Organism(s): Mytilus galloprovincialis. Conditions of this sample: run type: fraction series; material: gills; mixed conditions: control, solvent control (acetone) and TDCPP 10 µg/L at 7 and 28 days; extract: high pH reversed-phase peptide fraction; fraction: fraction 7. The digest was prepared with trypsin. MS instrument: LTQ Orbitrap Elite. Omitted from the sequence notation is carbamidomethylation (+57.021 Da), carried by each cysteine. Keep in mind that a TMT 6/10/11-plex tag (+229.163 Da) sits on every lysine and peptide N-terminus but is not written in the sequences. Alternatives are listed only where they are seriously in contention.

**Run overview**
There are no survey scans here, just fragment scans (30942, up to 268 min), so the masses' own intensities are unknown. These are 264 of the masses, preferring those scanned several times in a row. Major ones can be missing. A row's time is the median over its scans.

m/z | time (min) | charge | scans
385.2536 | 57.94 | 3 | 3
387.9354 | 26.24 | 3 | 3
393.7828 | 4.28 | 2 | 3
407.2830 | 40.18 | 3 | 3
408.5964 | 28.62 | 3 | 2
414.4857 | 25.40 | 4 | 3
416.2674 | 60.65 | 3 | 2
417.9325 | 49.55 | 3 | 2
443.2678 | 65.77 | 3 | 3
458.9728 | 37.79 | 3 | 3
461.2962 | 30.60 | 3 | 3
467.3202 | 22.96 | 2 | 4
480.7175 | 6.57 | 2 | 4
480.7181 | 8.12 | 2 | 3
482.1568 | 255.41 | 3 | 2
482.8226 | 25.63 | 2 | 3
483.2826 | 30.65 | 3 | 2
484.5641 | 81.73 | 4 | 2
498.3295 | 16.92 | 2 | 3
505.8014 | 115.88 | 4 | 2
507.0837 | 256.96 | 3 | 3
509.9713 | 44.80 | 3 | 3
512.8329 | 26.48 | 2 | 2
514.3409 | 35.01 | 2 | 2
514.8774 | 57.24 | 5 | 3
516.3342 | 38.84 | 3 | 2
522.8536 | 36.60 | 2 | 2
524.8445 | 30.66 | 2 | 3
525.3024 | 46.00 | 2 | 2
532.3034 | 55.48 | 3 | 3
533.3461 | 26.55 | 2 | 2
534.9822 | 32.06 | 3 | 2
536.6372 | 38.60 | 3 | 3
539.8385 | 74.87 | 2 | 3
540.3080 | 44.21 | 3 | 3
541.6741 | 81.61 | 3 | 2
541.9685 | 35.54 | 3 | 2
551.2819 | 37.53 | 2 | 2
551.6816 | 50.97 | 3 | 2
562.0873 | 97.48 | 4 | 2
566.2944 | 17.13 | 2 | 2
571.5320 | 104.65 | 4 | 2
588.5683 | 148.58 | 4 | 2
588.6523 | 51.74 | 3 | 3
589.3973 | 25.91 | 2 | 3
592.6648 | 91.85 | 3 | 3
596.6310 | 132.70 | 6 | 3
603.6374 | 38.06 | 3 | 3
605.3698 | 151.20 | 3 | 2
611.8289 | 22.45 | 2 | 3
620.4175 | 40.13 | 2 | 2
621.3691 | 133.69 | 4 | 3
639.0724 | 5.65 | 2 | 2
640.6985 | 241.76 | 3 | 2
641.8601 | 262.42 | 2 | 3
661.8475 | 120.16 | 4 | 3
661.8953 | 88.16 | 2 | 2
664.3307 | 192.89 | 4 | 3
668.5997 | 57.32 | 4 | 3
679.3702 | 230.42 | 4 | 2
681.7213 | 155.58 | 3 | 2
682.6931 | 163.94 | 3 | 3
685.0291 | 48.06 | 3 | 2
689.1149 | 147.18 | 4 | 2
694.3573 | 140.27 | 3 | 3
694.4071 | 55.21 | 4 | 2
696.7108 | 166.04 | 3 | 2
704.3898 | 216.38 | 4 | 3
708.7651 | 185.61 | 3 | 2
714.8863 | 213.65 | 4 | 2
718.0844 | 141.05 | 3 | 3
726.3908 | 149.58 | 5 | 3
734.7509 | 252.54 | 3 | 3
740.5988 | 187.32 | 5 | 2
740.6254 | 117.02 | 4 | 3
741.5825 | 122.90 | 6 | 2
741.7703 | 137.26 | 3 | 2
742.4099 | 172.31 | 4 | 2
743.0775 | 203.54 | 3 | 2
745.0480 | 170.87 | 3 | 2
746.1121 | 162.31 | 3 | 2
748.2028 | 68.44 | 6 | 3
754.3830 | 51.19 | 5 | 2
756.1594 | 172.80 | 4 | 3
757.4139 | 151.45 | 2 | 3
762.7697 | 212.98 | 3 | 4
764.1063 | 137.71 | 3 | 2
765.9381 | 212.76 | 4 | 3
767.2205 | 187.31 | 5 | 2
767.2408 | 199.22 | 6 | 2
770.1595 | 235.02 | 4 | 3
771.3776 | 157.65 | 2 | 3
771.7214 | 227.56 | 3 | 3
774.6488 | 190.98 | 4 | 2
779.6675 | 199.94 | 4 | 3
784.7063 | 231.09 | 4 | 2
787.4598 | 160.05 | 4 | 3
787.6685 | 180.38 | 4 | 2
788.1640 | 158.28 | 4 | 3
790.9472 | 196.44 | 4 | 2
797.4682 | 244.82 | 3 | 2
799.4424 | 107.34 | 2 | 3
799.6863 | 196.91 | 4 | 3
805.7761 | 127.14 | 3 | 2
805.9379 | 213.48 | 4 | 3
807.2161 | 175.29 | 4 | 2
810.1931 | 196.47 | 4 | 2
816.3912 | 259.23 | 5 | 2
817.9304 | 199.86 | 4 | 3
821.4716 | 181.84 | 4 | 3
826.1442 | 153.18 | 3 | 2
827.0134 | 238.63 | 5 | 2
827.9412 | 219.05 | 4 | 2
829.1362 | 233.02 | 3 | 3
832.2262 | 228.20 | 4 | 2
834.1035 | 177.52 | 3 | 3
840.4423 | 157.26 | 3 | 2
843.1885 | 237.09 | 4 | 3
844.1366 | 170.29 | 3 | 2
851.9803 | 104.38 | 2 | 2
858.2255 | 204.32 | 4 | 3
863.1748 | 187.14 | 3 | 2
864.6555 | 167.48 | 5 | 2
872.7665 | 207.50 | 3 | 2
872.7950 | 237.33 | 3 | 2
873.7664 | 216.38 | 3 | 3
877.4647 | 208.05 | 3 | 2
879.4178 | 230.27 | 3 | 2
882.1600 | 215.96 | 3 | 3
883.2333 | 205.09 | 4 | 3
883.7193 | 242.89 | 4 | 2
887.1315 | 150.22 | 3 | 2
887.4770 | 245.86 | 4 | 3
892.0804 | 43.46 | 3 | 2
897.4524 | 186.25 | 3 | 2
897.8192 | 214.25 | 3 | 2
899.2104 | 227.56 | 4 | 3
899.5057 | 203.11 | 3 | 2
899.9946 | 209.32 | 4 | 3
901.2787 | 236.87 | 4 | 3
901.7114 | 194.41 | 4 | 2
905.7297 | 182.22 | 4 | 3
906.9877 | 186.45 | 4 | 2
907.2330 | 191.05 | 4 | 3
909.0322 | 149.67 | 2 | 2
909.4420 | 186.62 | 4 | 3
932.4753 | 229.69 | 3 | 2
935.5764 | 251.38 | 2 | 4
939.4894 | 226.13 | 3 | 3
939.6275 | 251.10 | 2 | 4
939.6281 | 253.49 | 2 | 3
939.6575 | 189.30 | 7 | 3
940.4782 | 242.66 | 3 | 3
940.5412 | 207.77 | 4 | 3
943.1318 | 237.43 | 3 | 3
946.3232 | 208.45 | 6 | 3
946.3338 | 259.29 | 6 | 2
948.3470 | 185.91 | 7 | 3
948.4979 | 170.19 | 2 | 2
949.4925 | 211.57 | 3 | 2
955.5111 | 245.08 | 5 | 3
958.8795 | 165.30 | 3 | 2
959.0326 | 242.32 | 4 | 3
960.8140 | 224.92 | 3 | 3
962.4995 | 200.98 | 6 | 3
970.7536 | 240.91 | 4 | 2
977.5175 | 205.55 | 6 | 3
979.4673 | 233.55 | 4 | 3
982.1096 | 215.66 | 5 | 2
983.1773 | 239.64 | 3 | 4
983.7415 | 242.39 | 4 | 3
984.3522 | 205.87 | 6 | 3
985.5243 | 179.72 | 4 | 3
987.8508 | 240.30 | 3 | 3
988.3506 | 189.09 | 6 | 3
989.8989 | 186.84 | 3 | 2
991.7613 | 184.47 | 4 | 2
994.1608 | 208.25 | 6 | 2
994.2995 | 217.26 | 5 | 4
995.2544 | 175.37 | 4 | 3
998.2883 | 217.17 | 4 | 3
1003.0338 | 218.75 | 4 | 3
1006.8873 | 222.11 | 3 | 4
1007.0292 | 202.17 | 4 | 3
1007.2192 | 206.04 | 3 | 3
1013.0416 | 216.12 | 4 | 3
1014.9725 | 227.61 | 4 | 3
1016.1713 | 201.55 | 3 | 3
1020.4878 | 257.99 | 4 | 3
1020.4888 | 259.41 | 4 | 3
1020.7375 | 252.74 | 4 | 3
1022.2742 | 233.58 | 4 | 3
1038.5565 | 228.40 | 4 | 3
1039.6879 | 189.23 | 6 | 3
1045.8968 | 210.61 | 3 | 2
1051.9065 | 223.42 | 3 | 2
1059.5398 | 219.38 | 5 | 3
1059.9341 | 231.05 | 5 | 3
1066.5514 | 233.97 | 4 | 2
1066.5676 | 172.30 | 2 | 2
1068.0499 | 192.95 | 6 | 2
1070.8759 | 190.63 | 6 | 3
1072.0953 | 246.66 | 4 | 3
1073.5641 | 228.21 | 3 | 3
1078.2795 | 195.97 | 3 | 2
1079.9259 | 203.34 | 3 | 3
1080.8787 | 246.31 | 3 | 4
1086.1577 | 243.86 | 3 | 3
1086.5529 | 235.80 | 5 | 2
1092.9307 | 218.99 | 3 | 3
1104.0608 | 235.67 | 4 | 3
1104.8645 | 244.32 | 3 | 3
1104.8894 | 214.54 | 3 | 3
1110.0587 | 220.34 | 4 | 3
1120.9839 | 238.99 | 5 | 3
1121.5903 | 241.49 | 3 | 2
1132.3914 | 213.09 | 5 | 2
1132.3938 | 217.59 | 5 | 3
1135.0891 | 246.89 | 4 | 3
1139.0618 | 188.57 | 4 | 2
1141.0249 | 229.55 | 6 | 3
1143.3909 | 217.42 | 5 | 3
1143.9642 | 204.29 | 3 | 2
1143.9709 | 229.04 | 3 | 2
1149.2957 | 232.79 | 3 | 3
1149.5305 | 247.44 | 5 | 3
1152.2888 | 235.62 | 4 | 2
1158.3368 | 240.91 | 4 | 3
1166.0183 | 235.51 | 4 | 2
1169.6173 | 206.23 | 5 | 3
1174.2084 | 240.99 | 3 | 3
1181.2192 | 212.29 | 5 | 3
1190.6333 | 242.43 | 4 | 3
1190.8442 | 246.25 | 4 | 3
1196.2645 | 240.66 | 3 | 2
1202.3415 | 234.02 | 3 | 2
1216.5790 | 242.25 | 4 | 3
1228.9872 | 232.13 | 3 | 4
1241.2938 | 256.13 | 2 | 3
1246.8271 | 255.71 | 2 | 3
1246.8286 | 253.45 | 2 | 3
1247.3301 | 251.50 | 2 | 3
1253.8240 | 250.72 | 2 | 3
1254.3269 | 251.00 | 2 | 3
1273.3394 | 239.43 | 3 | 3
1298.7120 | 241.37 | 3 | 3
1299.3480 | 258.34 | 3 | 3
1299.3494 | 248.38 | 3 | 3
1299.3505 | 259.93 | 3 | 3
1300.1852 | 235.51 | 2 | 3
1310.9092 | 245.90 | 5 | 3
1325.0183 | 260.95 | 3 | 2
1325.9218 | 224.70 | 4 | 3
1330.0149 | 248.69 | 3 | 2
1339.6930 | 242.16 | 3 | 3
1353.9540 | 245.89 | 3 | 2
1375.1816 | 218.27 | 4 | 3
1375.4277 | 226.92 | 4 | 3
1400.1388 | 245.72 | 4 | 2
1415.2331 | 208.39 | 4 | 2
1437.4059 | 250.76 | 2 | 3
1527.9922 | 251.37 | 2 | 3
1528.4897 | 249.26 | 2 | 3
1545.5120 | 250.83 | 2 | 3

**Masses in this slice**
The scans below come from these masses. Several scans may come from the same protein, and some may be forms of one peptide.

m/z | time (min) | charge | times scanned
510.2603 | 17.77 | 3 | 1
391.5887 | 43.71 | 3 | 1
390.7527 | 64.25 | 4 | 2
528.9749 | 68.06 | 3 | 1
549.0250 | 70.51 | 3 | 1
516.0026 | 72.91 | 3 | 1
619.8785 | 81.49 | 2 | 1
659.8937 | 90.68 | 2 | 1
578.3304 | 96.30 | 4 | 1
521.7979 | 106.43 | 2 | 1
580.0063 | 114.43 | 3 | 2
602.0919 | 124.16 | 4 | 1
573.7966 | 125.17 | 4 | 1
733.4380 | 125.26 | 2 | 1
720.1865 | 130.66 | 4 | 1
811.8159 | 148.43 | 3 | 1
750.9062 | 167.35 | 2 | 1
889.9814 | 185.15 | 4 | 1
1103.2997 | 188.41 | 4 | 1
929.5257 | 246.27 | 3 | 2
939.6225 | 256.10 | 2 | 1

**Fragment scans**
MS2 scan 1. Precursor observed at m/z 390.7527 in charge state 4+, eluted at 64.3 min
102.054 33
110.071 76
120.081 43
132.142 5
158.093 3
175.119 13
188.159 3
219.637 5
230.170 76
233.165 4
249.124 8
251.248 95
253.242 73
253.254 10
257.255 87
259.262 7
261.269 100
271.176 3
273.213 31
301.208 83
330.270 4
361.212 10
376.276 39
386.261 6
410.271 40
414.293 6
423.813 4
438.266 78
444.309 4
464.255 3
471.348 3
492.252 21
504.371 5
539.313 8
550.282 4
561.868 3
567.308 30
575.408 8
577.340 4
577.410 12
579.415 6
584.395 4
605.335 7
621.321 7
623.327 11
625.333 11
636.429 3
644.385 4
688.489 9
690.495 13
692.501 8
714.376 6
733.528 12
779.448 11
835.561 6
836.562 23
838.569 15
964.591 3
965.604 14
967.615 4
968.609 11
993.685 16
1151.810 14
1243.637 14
Fragment matches: y1 (376.28), y2 (733.53), y3^2 (423.81), y4 (993.69), y5^2 (561.87), b1 (301.21), b2 (438.27), b2^2 (219.64), b3 (567.31), b4 (714.38), a1 (273.21), a2 (410.27), a3 (539.31), Imm-E (102.05), Imm-H (110.07), Imm-F (120.08), whole tag (230.17)
Interpretation: AHEFLKK
Posterior probability: 0.99

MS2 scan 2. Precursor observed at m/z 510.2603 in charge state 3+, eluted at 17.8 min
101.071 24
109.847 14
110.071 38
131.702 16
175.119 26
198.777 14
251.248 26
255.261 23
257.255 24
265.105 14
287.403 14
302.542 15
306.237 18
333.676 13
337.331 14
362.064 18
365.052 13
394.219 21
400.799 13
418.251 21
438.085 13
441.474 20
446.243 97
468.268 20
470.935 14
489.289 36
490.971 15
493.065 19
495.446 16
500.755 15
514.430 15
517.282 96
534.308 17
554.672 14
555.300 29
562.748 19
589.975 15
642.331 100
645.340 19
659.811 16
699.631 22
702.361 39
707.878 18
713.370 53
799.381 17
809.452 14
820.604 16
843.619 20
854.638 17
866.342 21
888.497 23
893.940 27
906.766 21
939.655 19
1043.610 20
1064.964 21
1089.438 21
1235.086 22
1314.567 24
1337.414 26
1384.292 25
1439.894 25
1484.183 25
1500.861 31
Fragment matches: y1 (175.12), y4 (468.27), y5 (555.30), y6 (642.33), y7 (713.37), b2 (446.24), b3 (517.28), b4 (645.34), b5 (702.36), y3-NH3 (394.22), b6-NH3 (799.38), a2 (418.25), a3 (489.29), Imm-Q (101.07), Imm-H (110.07)
Interpretation: DTAQGNASSGHVR
Posterior probability: 0.99

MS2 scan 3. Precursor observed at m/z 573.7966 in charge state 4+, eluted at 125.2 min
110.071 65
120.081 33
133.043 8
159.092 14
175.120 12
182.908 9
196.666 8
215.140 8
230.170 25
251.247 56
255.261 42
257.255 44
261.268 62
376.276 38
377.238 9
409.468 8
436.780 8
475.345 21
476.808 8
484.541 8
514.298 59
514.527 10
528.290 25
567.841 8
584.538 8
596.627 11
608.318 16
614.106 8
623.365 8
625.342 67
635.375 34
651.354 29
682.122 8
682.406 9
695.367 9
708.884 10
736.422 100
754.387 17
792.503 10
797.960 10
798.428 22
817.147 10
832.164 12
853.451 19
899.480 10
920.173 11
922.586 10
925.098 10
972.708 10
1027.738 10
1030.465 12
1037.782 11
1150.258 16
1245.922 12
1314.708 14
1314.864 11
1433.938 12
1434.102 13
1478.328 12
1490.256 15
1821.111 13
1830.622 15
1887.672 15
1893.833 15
Fragment matches: y1 (376.28), y2 (475.35), y3 (635.38), y4 (736.42), b1 (377.24), b2 (514.30), b3 (651.35), b4 (798.43), a3 (623.37), Imm-H (110.07), Imm-F (120.08), Imm-C(cam) (133.04), whole tag (230.17)
Interpretation: FHHFFGDDNPITCVK
Posterior probability: 0.99
Probably mixed in: LKDFHNLLVEPPQQR [z=4] - y1 (175.12), y4 (528.29), y5 (625.34), y6 (754.39), y7 (853.45)

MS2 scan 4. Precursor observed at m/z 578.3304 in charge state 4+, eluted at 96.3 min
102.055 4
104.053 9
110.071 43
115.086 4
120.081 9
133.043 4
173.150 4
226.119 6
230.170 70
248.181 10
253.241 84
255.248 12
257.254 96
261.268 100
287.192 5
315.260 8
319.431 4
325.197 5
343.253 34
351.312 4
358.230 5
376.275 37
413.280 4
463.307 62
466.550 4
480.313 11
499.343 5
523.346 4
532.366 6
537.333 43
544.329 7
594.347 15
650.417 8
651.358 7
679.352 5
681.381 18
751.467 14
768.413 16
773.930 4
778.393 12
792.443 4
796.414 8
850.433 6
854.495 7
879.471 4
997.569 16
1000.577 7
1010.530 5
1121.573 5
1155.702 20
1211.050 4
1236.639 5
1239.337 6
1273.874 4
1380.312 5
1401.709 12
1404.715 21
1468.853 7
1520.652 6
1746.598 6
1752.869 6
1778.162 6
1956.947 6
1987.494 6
Fragment matches: y1 (376.28), y2 (463.31), y3 (594.35), y4 (681.38), y5 (768.41), y7 (1010.53), b1 (343.25), b2 (480.31), b3 (537.33), b4 (650.42), b5 (751.47), y8-NH3 (1121.57), a1 (315.26), internal PAR (325.20), internal PARPQE (679.35), Imm-E (102.06), Imm-M (104.05), Imm-H (110.07), whole tag (230.17)
Interpretation: LHGLTPARPQELSSMSK
Posterior probability: 0.99

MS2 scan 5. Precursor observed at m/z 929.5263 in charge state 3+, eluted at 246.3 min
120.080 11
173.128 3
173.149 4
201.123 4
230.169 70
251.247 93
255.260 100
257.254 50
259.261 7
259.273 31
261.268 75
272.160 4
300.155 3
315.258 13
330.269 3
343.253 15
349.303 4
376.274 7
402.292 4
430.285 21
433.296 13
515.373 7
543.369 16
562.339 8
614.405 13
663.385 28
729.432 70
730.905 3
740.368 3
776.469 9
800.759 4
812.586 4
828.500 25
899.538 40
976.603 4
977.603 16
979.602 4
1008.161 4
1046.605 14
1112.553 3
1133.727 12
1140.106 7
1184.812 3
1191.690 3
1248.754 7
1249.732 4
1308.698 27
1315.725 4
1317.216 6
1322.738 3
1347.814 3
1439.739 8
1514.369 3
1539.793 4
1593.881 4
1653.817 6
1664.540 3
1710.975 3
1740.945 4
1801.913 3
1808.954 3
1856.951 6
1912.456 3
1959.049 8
Fragment matches: y1 (376.27), y2 (433.30), y3 (562.34), y4 (663.39), y5 (776.47), y6 (1133.73), y7 (1248.75), y8 (1347.81), y10 (1593.88), y11 (1740.95), y13 (1959.05), b1 (343.25), b2 (430.29), b3 (543.37), b4 (614.41), b5 (729.43), b6 (828.50), b7 (899.54), b8 (1046.61), b10 (1308.70), b11 (1439.74), a1 (315.26), a2 (402.29), a3 (515.37), internal SL-CO (173.13), internal SL (201.12), internal SLA (272.16), internal LAD (300.16), Imm-F (120.08), whole tag (230.17)
Interpretation: LSLADVAFFDMVDKITEGK
Posterior probability: 0.99

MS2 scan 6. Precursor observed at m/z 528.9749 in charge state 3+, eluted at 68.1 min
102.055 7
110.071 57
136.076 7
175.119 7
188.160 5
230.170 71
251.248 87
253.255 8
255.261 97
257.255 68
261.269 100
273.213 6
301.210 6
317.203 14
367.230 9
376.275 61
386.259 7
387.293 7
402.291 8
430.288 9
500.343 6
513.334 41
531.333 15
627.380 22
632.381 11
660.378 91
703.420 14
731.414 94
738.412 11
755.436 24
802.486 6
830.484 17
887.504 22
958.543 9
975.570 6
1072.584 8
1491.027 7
Fragment matches: y1 (376.28), y2 (513.33), y3 (627.38), y5 (755.44), b1 (317.20), b2 (430.29), b3 (531.33), b4 (660.38), b5 (731.41), b6 (830.48), b7 (887.50), b8 (958.54), b9 (1072.58), y5-NH3 (738.41), a2 (402.29), a4 (632.38), a5 (703.42), a6 (802.49), Imm-E (102.06), Imm-H (110.07), whole tag (230.17)
Interpretation: SITEAVGANHK
Posterior probability: 0.99

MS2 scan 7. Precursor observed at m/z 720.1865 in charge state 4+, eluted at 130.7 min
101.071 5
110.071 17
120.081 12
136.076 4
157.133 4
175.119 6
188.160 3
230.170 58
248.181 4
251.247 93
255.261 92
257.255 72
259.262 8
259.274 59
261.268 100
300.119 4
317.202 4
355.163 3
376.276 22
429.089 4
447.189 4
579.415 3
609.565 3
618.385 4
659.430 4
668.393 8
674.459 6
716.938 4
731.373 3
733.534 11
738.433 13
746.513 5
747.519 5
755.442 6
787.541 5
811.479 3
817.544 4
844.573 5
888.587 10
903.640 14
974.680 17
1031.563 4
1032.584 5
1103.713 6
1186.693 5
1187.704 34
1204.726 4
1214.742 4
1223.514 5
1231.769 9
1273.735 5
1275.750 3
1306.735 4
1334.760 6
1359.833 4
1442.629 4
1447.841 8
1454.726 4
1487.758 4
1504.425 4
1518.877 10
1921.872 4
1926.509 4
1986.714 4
Fragment matches: y1 (376.28), y2 (733.53), y4 (903.64), y5 (974.68), y6 (1103.71), y7 (1231.77), y8 (1359.83), b1 (317.20), b2 (674.46), b3 (787.54), b4 (888.59), b7 (1187.70), b8 (1334.76), b9 (1447.84), b10 (1518.88), y7-NH3 (1214.74), internal PSD (300.12), internal PSDF (447.19), Imm-Q (101.07), Imm-F (120.08), whole tag (230.17)
Interpretation: SKLTPSDFLAQQEAGIKK
Posterior probability: 0.99

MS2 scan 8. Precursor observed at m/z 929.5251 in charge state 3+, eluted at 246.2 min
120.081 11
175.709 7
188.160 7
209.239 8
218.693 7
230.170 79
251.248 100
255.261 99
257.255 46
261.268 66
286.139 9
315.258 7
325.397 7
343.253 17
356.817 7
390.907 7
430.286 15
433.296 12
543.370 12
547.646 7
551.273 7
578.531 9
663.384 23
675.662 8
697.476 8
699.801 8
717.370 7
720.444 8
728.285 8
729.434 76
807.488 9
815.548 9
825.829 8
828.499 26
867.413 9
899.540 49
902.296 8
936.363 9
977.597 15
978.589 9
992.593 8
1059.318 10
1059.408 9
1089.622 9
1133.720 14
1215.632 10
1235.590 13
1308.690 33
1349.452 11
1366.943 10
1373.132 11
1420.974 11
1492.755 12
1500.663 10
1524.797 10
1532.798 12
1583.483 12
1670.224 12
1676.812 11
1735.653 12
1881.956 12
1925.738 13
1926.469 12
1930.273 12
The same precursor as scan 5 and at about the same time. Recurring here: that scan's b3, b5, b6, b7, b10, y2, y4 and y6.
Fragment matches: y2 (433.30), y4 (663.38), y6 (1133.72), b1 (343.25), b2 (430.29), b3 (543.37), b5 (729.43), b6 (828.50), b7 (899.54), b10 (1308.69), a1 (315.26), internal ADV (286.14), Imm-F (120.08), whole tag (230.17)
Interpretation: LSLADVAFFDMVDKITEGK
Posterior probability: 0.99

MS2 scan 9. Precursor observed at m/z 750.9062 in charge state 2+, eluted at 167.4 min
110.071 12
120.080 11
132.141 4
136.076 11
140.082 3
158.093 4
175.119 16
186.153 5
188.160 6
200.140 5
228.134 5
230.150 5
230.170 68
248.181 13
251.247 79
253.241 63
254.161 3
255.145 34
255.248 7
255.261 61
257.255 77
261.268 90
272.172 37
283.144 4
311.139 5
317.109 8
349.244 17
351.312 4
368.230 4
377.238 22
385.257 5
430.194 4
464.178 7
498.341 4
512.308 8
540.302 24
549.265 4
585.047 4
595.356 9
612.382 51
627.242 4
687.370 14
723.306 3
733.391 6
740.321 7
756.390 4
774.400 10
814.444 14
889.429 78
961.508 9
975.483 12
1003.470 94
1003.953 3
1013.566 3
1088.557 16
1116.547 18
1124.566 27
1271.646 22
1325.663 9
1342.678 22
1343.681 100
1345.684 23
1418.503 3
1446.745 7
Fragment matches: y1 (175.12), y2 (272.17), y3 (385.26), y4 (498.34), y5 (612.38), y7 (814.44), y8 (961.51), y9 (1124.57), b1 (377.24), b2 (540.30), b3 (687.37), b4 (774.40), b5 (889.43), b6 (1003.47), b7 (1116.55), y1-NH3 (158.09), y2-H2O (254.16), y2-NH3 (255.15), y3-NH3 (368.23), y5-NH3 (595.36), b4-H2O (756.39), a1 (349.24), a2 (512.31), a6 (975.48), a7 (1088.56), internal NI-CO (200.14), internal NI (228.13), internal YF-CO (283.14), internal YF (311.14), internal SDN (317.11), internal SDNI (430.19), internal FSDN (464.18), Imm-F (120.08), Imm-Y (136.08), whole tag (230.17)
Interpretation: FYFSDNIIPR
Posterior probability: 0.99

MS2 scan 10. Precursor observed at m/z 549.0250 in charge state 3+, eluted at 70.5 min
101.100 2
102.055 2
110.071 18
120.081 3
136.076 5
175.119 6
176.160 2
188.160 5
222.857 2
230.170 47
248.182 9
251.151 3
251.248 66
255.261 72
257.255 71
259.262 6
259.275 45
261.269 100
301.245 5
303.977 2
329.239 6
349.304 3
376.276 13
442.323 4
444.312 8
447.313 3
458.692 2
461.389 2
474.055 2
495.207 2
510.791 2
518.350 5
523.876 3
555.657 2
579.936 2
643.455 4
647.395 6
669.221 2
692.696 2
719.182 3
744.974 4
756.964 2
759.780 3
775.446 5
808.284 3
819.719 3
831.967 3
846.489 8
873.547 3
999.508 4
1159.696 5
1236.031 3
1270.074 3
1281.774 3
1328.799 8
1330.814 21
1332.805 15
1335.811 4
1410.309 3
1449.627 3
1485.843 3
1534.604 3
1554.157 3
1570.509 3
Fragment matches: y1 (376.28), y2 (447.31), y3 (518.35), y4 (647.40), y5 (775.45), y6 (846.49), b1 (329.24), b2 (442.32), a1 (301.25), Imm-E (102.06), whole tag (230.17)
Interpretation: VLKAQEAAK
Posterior probability: 0.90

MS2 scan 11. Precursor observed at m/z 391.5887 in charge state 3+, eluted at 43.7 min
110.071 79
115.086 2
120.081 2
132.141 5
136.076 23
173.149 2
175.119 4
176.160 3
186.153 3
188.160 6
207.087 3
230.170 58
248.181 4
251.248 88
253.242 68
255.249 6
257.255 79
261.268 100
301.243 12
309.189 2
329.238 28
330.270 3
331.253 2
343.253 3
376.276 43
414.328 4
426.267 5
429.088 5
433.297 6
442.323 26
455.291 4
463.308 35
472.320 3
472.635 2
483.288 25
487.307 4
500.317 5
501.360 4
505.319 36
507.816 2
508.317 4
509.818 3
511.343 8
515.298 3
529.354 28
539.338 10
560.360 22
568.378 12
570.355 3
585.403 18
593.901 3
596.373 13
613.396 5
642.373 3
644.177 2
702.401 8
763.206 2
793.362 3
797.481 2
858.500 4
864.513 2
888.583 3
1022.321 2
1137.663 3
Fragment matches: y1 (376.28), y2 (463.31), y3 (560.36), b3 (500.32), b4 (613.40), b6 (797.48), b2-NH3 (426.27), b3-NH3 (483.29), b4-NH3 (596.37), a3 (472.32), a4 (585.40), whole tag (230.17)
Interpretation: RGGLPSK
Posterior probability: 0.55

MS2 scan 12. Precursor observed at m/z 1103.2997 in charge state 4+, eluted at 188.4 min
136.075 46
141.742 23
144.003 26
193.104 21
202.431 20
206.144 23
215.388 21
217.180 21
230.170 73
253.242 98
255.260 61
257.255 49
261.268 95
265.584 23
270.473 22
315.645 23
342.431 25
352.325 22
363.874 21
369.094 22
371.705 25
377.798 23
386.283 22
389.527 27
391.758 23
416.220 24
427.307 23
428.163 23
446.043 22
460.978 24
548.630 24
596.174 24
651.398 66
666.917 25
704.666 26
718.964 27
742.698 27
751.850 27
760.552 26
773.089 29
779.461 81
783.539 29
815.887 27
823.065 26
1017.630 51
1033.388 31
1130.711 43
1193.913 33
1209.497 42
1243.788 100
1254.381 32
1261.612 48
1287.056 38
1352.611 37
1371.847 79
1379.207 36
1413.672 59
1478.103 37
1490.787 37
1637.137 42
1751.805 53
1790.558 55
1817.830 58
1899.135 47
Fragment matches: no ion series assigned
Interpretation: unidentified

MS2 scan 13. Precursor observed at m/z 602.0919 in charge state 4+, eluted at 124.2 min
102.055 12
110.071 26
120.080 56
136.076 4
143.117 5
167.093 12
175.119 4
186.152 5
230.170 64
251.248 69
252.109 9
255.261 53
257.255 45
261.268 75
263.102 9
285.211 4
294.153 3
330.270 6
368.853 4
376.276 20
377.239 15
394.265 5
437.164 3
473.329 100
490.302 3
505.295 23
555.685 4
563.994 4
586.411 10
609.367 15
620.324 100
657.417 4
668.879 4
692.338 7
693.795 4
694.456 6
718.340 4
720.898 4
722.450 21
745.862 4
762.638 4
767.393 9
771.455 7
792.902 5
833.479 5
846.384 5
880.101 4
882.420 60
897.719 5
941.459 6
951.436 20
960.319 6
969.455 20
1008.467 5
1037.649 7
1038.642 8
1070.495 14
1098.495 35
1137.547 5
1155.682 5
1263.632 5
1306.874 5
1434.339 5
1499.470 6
Fragment matches: y1 (376.28), y2 (473.33), y3 (586.41), b1 (377.24), b2 (505.30), b3 (620.32), b4 (767.39), b5 (882.42), b6 (969.46), b7 (1098.50), b6-H2O (951.44), a6 (941.46), a7 (1070.50), internal GGH (252.11), internal DF (263.10), internal GGHK (609.37), Imm-E (102.06), Imm-H (110.07), Imm-F (120.08), whole tag (230.17)
Interpretation: FQDFDSELGGHKIPK
Posterior probability: 0.99

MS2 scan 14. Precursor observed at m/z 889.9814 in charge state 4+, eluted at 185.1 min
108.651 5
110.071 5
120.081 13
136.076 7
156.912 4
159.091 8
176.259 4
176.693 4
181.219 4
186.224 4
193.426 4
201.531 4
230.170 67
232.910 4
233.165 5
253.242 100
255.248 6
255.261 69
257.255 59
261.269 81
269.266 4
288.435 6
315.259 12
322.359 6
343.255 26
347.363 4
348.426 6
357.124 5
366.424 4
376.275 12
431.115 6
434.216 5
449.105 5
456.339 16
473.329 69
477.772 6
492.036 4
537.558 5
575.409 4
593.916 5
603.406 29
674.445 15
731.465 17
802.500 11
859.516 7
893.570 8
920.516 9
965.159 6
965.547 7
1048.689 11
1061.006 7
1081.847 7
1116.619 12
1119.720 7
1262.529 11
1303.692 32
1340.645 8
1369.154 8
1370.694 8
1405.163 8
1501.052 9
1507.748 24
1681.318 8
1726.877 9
Fragment matches: y1 (376.28), y2 (473.33), y5 (1048.69), y6 (1119.72), b1 (343.26), b2 (456.34), b3 (603.41), b4 (674.45), b5 (731.47), b6 (802.50), b7 (859.52), b9 (1116.62), b12 (1507.75), a1 (315.26), a3 (575.41), Imm-F (120.08), Imm-W (159.09), whole tag (230.17)
Interpretation: LLFAGAGQEFEDDRLTGDSWAAFKPK
Posterior probability: 0.99

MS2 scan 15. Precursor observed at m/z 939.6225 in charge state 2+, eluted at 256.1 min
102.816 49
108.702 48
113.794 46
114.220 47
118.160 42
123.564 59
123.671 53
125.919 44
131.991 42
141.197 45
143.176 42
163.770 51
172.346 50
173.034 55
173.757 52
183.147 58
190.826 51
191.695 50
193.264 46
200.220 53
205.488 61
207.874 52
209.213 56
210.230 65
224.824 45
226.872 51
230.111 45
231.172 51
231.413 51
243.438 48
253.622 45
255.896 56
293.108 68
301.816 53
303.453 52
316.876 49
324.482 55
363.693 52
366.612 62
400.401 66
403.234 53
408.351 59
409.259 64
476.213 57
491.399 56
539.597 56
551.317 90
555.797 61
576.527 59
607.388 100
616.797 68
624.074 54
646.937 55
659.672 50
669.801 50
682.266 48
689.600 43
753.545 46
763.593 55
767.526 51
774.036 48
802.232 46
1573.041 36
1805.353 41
Fragment matches: no ion series assigned
Interpretation: no confident match

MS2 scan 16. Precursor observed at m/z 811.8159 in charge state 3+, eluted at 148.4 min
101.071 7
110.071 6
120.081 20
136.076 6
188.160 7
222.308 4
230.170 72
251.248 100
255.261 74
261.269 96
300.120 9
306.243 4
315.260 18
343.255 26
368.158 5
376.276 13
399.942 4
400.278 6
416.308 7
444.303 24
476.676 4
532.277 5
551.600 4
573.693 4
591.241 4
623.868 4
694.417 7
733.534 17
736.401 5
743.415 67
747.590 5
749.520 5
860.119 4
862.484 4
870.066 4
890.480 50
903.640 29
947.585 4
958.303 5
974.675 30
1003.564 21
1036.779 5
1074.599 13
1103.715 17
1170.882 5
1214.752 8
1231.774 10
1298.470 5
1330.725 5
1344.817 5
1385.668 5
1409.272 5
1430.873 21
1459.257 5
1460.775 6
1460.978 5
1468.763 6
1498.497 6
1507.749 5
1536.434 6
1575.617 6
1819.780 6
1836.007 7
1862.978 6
Relative to scan 7, the neutral mass is about 444.29 Da lighter. Shared peaks include scan 7's y1, y2, y4, y5, y6 and y7. Shifted by that mass: that scan's b3 to 343.26 (b1 here), b4 to 444.30 (b2 here), b7 to 743.42 (b5 here), b8 to 890.48 (b6 here), b9 to 1003.56 (b7 here).
Fragment matches: y1 (376.28), y2 (733.53), y4 (903.64), y5 (974.68), y6 (1103.72), y7 (1231.77), y9 (1430.87), b1 (343.26), b2 (444.30), b5 (743.42), b6 (890.48), b7 (1003.56), b8 (1074.60), b10 (1330.73), y7-NH3 (1214.75), a1 (315.26), a2 (416.31), a6 (862.48), internal PSD (300.12), Imm-Q (101.07), Imm-F (120.08), whole tag (230.17)
Interpretation: LTPSDFLAQQEAGIKK
Posterior probability: 0.99

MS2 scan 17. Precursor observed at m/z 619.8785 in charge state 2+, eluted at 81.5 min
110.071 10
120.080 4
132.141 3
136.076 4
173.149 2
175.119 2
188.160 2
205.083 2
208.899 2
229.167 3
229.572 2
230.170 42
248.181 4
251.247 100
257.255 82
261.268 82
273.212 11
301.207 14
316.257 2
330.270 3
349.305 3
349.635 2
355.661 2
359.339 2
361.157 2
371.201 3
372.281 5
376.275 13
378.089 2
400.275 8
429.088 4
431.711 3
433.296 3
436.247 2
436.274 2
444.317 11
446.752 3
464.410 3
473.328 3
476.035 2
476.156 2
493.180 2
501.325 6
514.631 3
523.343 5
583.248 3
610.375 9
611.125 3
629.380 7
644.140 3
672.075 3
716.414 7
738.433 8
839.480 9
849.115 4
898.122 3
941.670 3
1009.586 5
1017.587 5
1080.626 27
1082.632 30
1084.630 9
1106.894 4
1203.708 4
Fragment matches: y1 (376.28), y2 (523.34), y3 (610.38), y4 (738.43), y5 (839.48), b1 (301.21), b2 (400.28), b3 (501.33), b4 (629.38), b5 (716.41), a1 (273.21), a2 (372.28), a3 (473.33), Imm-F (120.08), whole tag (230.17)
Interpretation: AVTQSFK
Posterior probability: 0.99

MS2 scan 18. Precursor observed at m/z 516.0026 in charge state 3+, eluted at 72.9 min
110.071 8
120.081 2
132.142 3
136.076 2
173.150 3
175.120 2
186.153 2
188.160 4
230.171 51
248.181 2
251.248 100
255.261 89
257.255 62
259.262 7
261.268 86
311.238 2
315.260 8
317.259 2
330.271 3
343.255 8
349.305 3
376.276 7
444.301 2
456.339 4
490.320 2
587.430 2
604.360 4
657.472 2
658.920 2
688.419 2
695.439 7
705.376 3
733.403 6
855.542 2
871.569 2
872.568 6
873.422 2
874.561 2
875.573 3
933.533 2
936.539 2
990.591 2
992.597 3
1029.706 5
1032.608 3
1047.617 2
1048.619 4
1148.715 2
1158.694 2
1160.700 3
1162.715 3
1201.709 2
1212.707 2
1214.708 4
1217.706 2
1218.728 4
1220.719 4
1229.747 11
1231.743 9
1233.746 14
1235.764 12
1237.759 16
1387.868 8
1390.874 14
Fragment matches: y1 (376.28), y3 (490.32), y4 (604.36), y5 (733.40), b1 (343.26), b2 (456.34), a1 (315.26), whole tag (230.17)
Interpretation: LLKENGGK
Posterior probability: 0.90

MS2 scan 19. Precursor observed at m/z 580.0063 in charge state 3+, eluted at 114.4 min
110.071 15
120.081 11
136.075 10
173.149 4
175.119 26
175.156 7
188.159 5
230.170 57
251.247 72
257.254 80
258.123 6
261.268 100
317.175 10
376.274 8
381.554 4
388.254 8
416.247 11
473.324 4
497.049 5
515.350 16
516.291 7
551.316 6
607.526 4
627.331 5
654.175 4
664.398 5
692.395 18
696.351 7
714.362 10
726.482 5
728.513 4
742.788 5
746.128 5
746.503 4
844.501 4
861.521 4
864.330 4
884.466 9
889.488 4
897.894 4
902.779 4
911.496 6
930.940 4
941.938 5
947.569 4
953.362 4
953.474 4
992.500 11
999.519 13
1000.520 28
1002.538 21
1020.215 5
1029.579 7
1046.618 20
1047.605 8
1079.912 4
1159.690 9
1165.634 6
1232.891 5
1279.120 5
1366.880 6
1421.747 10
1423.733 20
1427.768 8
Fragment matches: y1 (175.12), y4 (746.50), y5 (861.52), y7 (1046.62), y8 (1159.69), b1 (416.25), b3 (692.40), b6 (992.50), y2-NH3 (515.35), y5-NH3 (844.50), y7-NH3 (1029.58), a1 (388.25), a2 (551.32), a3 (664.40), Imm-Y (136.08), whole tag (230.17)
Interpretation: WYIGQDTIKR
Posterior probability: 0.99

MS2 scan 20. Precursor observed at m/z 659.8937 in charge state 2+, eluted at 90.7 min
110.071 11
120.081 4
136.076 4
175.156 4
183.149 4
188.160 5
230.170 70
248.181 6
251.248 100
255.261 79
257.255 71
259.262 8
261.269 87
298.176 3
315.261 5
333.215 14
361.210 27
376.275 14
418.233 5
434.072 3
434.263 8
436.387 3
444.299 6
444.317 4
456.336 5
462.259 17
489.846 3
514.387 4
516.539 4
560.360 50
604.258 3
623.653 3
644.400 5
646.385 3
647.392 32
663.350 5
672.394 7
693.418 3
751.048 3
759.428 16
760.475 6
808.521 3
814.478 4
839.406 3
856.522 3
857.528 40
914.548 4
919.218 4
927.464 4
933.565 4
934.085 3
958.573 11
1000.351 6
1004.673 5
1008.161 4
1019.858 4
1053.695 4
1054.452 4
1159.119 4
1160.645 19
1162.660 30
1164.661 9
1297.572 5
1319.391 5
Fragment matches: y1 (376.28), y3 (560.36), y4 (647.39), y5 (760.48), y6 (857.53), y7 (958.57), b1 (361.21), b2 (462.26), b4 (672.39), b5 (759.43), a1 (333.22), a2 (434.26), a4 (644.40), internal PIS (298.18), whole tag (230.17)
Interpretation: MTPISPSK
Posterior probability: 0.99

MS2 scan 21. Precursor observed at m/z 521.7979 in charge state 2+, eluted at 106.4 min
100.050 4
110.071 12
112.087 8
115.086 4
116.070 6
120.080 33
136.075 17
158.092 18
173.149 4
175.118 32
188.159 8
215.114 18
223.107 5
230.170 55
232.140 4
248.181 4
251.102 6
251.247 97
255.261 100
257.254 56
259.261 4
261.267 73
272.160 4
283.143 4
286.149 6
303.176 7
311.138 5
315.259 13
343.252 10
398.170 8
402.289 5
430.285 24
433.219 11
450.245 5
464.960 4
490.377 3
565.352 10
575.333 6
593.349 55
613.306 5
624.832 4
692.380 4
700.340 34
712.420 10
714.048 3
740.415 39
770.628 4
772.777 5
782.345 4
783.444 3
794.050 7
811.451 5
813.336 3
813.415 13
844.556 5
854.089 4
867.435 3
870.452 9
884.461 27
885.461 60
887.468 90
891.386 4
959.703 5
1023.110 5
Fragment matches: y1 (175.12), y2 (232.14), y3 (303.18), y4 (450.25), y5 (613.31), y6 (700.34), b1 (343.25), b2 (430.29), b3 (593.35), b4 (740.42), b5 (811.45), y1-NH3 (158.09), y2-NH3 (215.11), y3-NH3 (286.15), y4-NH3 (433.22), b3-H2O (575.33), a1 (315.26), a2 (402.29), a3 (565.35), a4 (712.42), internal SYF (398.17), Imm-R-NH3 (112.09), Imm-F (120.08), Imm-Y (136.08), whole tag (230.17)
Interpretation: LSYFAGR
Posterior probability: 0.99

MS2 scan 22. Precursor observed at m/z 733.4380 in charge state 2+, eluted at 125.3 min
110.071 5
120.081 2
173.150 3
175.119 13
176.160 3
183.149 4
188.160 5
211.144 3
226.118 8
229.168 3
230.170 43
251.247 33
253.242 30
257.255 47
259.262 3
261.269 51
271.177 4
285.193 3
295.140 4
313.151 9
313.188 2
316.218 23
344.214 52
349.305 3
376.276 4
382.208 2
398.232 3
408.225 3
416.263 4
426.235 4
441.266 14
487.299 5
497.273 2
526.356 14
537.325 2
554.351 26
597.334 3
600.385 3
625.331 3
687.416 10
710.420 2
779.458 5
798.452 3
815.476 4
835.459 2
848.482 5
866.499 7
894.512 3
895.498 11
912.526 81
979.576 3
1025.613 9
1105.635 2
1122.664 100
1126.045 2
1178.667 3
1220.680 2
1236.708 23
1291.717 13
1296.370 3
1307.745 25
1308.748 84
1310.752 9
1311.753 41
Fragment matches: y1 (175.12), y4 (416.26), y5 (487.30), y6 (600.39), y7 (687.42), y8 (815.48), y9 (912.53), y10 (1025.61), y11 (1122.66), b1 (344.21), b2 (441.27), b3 (554.35), b5 (779.46), b6 (866.50), b7 (979.58), b10 (1178.67), y2-NH3 (271.18), y8-NH3 (798.45), y9-H2O (894.51), y9-NH3 (895.50), y11-NH3 (1105.64), b3-NH3 (537.33), b6-H2O (848.48), a1 (316.22), a3 (526.36), internal PL-CO (183.15), internal PL (211.14), internal PQ (226.12), internal PQS-H2O (295.14), internal PQS (313.15), internal LAGA (313.19), internal LPQS (426.24), internal PQSLA (497.27), whole tag (230.17)
Interpretation: NPLPQSLAGAIR
Posterior probability: 0.99

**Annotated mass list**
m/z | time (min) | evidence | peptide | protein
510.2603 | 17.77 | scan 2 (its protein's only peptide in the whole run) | DTAQGNASSGHVR | RING finger protein 113A (A0A8B6D297) (rests on one peptide)
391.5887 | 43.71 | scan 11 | RGGLPSK (uncertain) | Contactin 1 (A0A8B6E9I2), if the peptide is right
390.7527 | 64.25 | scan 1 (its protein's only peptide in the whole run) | AHEFLKK | Syntenin-1 (A0A8B6GFB3) (rests on one peptide)
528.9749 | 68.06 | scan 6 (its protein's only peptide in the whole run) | SITEAVGANHK | Dihydroorotate dehydrogenase (A0A8B6HBA0) (rests on one peptide)
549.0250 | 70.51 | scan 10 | VLKAQEAAK | Large ribosomal subunit protein eL34 (A0A8B6DFH3)
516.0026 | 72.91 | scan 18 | LLKENGGK | Prostaglandin-H2 D-isomerase / glutathione transferase (A0A8B6DUI6)
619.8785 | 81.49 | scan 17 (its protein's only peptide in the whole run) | AVTQSFK | Phosphorylase b kinase regulatory subunit (A0A8B6H080) (rests on one peptide)
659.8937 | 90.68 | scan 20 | MTPISPSK | Outer dynein arm-docking complex subunit 4 (A0A8B6DRX3)
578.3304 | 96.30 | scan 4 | LHGLTPARPQELSSMSK | Large ribosomal subunit protein eL34 (A0A8B6DFH3)
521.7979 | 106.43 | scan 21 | LSYFAGR | Prostaglandin-H2 D-isomerase / glutathione transferase (A0A8B6DUI6)
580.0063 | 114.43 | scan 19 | WYIGQDTIKR | Contactin 1 (A0A8B6E9I2)
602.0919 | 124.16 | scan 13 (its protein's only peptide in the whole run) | FQDFDSELGGHKIPK | Cytochrome P450, family 20, subfamily A (A0A8B6EUB2) (rests on one peptide)
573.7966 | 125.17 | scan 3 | FHHFFGDDNPITCVK | Ribose-phosphate pyrophosphokinase (A0A8B6F652)
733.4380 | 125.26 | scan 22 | NPLPQSLAGAIR | Contactin 1 (A0A8B6E9I2)
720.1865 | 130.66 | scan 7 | SKLTPSDFLAQQEAGIKK | CDV3-like protein (A0A8B6FRT1)
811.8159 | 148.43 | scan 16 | LTPSDFLAQQEAGIKK | CDV3-like protein (A0A8B6FRT1)
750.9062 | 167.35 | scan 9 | FYFSDNIIPR | Ribose-phosphate pyrophosphokinase (A0A8B6F652)
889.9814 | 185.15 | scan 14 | LLFAGAGQEFEDDRLTGDSWAAFKPK | Prostaglandin-H2 D-isomerase / glutathione transferase (A0A8B6DUI6)
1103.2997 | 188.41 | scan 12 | no label | -
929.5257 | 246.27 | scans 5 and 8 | LSLADVAFFDMVDKITEGK | Prostaglandin-H2 D-isomerase / glutathione transferase (A0A8B6DUI6)
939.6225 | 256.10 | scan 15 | no label | -

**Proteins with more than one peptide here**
- Scans 3 and 9: 2 peptides of Ribose-phosphate pyrophosphokinase (MGAL_10B001490, A0A8B6F652). These scans cover residues 181-190 and 224-238 of its 333 residues.
- Scans 4 and 10: 2 peptides of Large ribosomal subunit protein eL34 (MGAL_10B086168, A0A8B6DFH3). These scans cover residues 74-90 and 127-135 of its 139 residues.
- Scans 5, 8, 14, 18 and 21: 4 peptides of Prostaglandin-H2 D-isomerase / glutathione transferase (MGAL_10B084546, A0A8B6DUI6). These scans cover residues 7-13, 21-46, 138-145 and 152-170 of its 208 residues.
- Scans 7 and 16: 2 peptides of CDV3-like protein (MGAL_10B034411, A0A8B6FRT1). These scans cover residues 22-39 of its 253 residues.
- Scans 19 and 22: 2 peptides of Contactin 1 (MGAL_10B010122, A0A8B6E9I2). These scans cover residues 145-154 and 604-615 of its 1277 residues. Scan 11 may belong here too.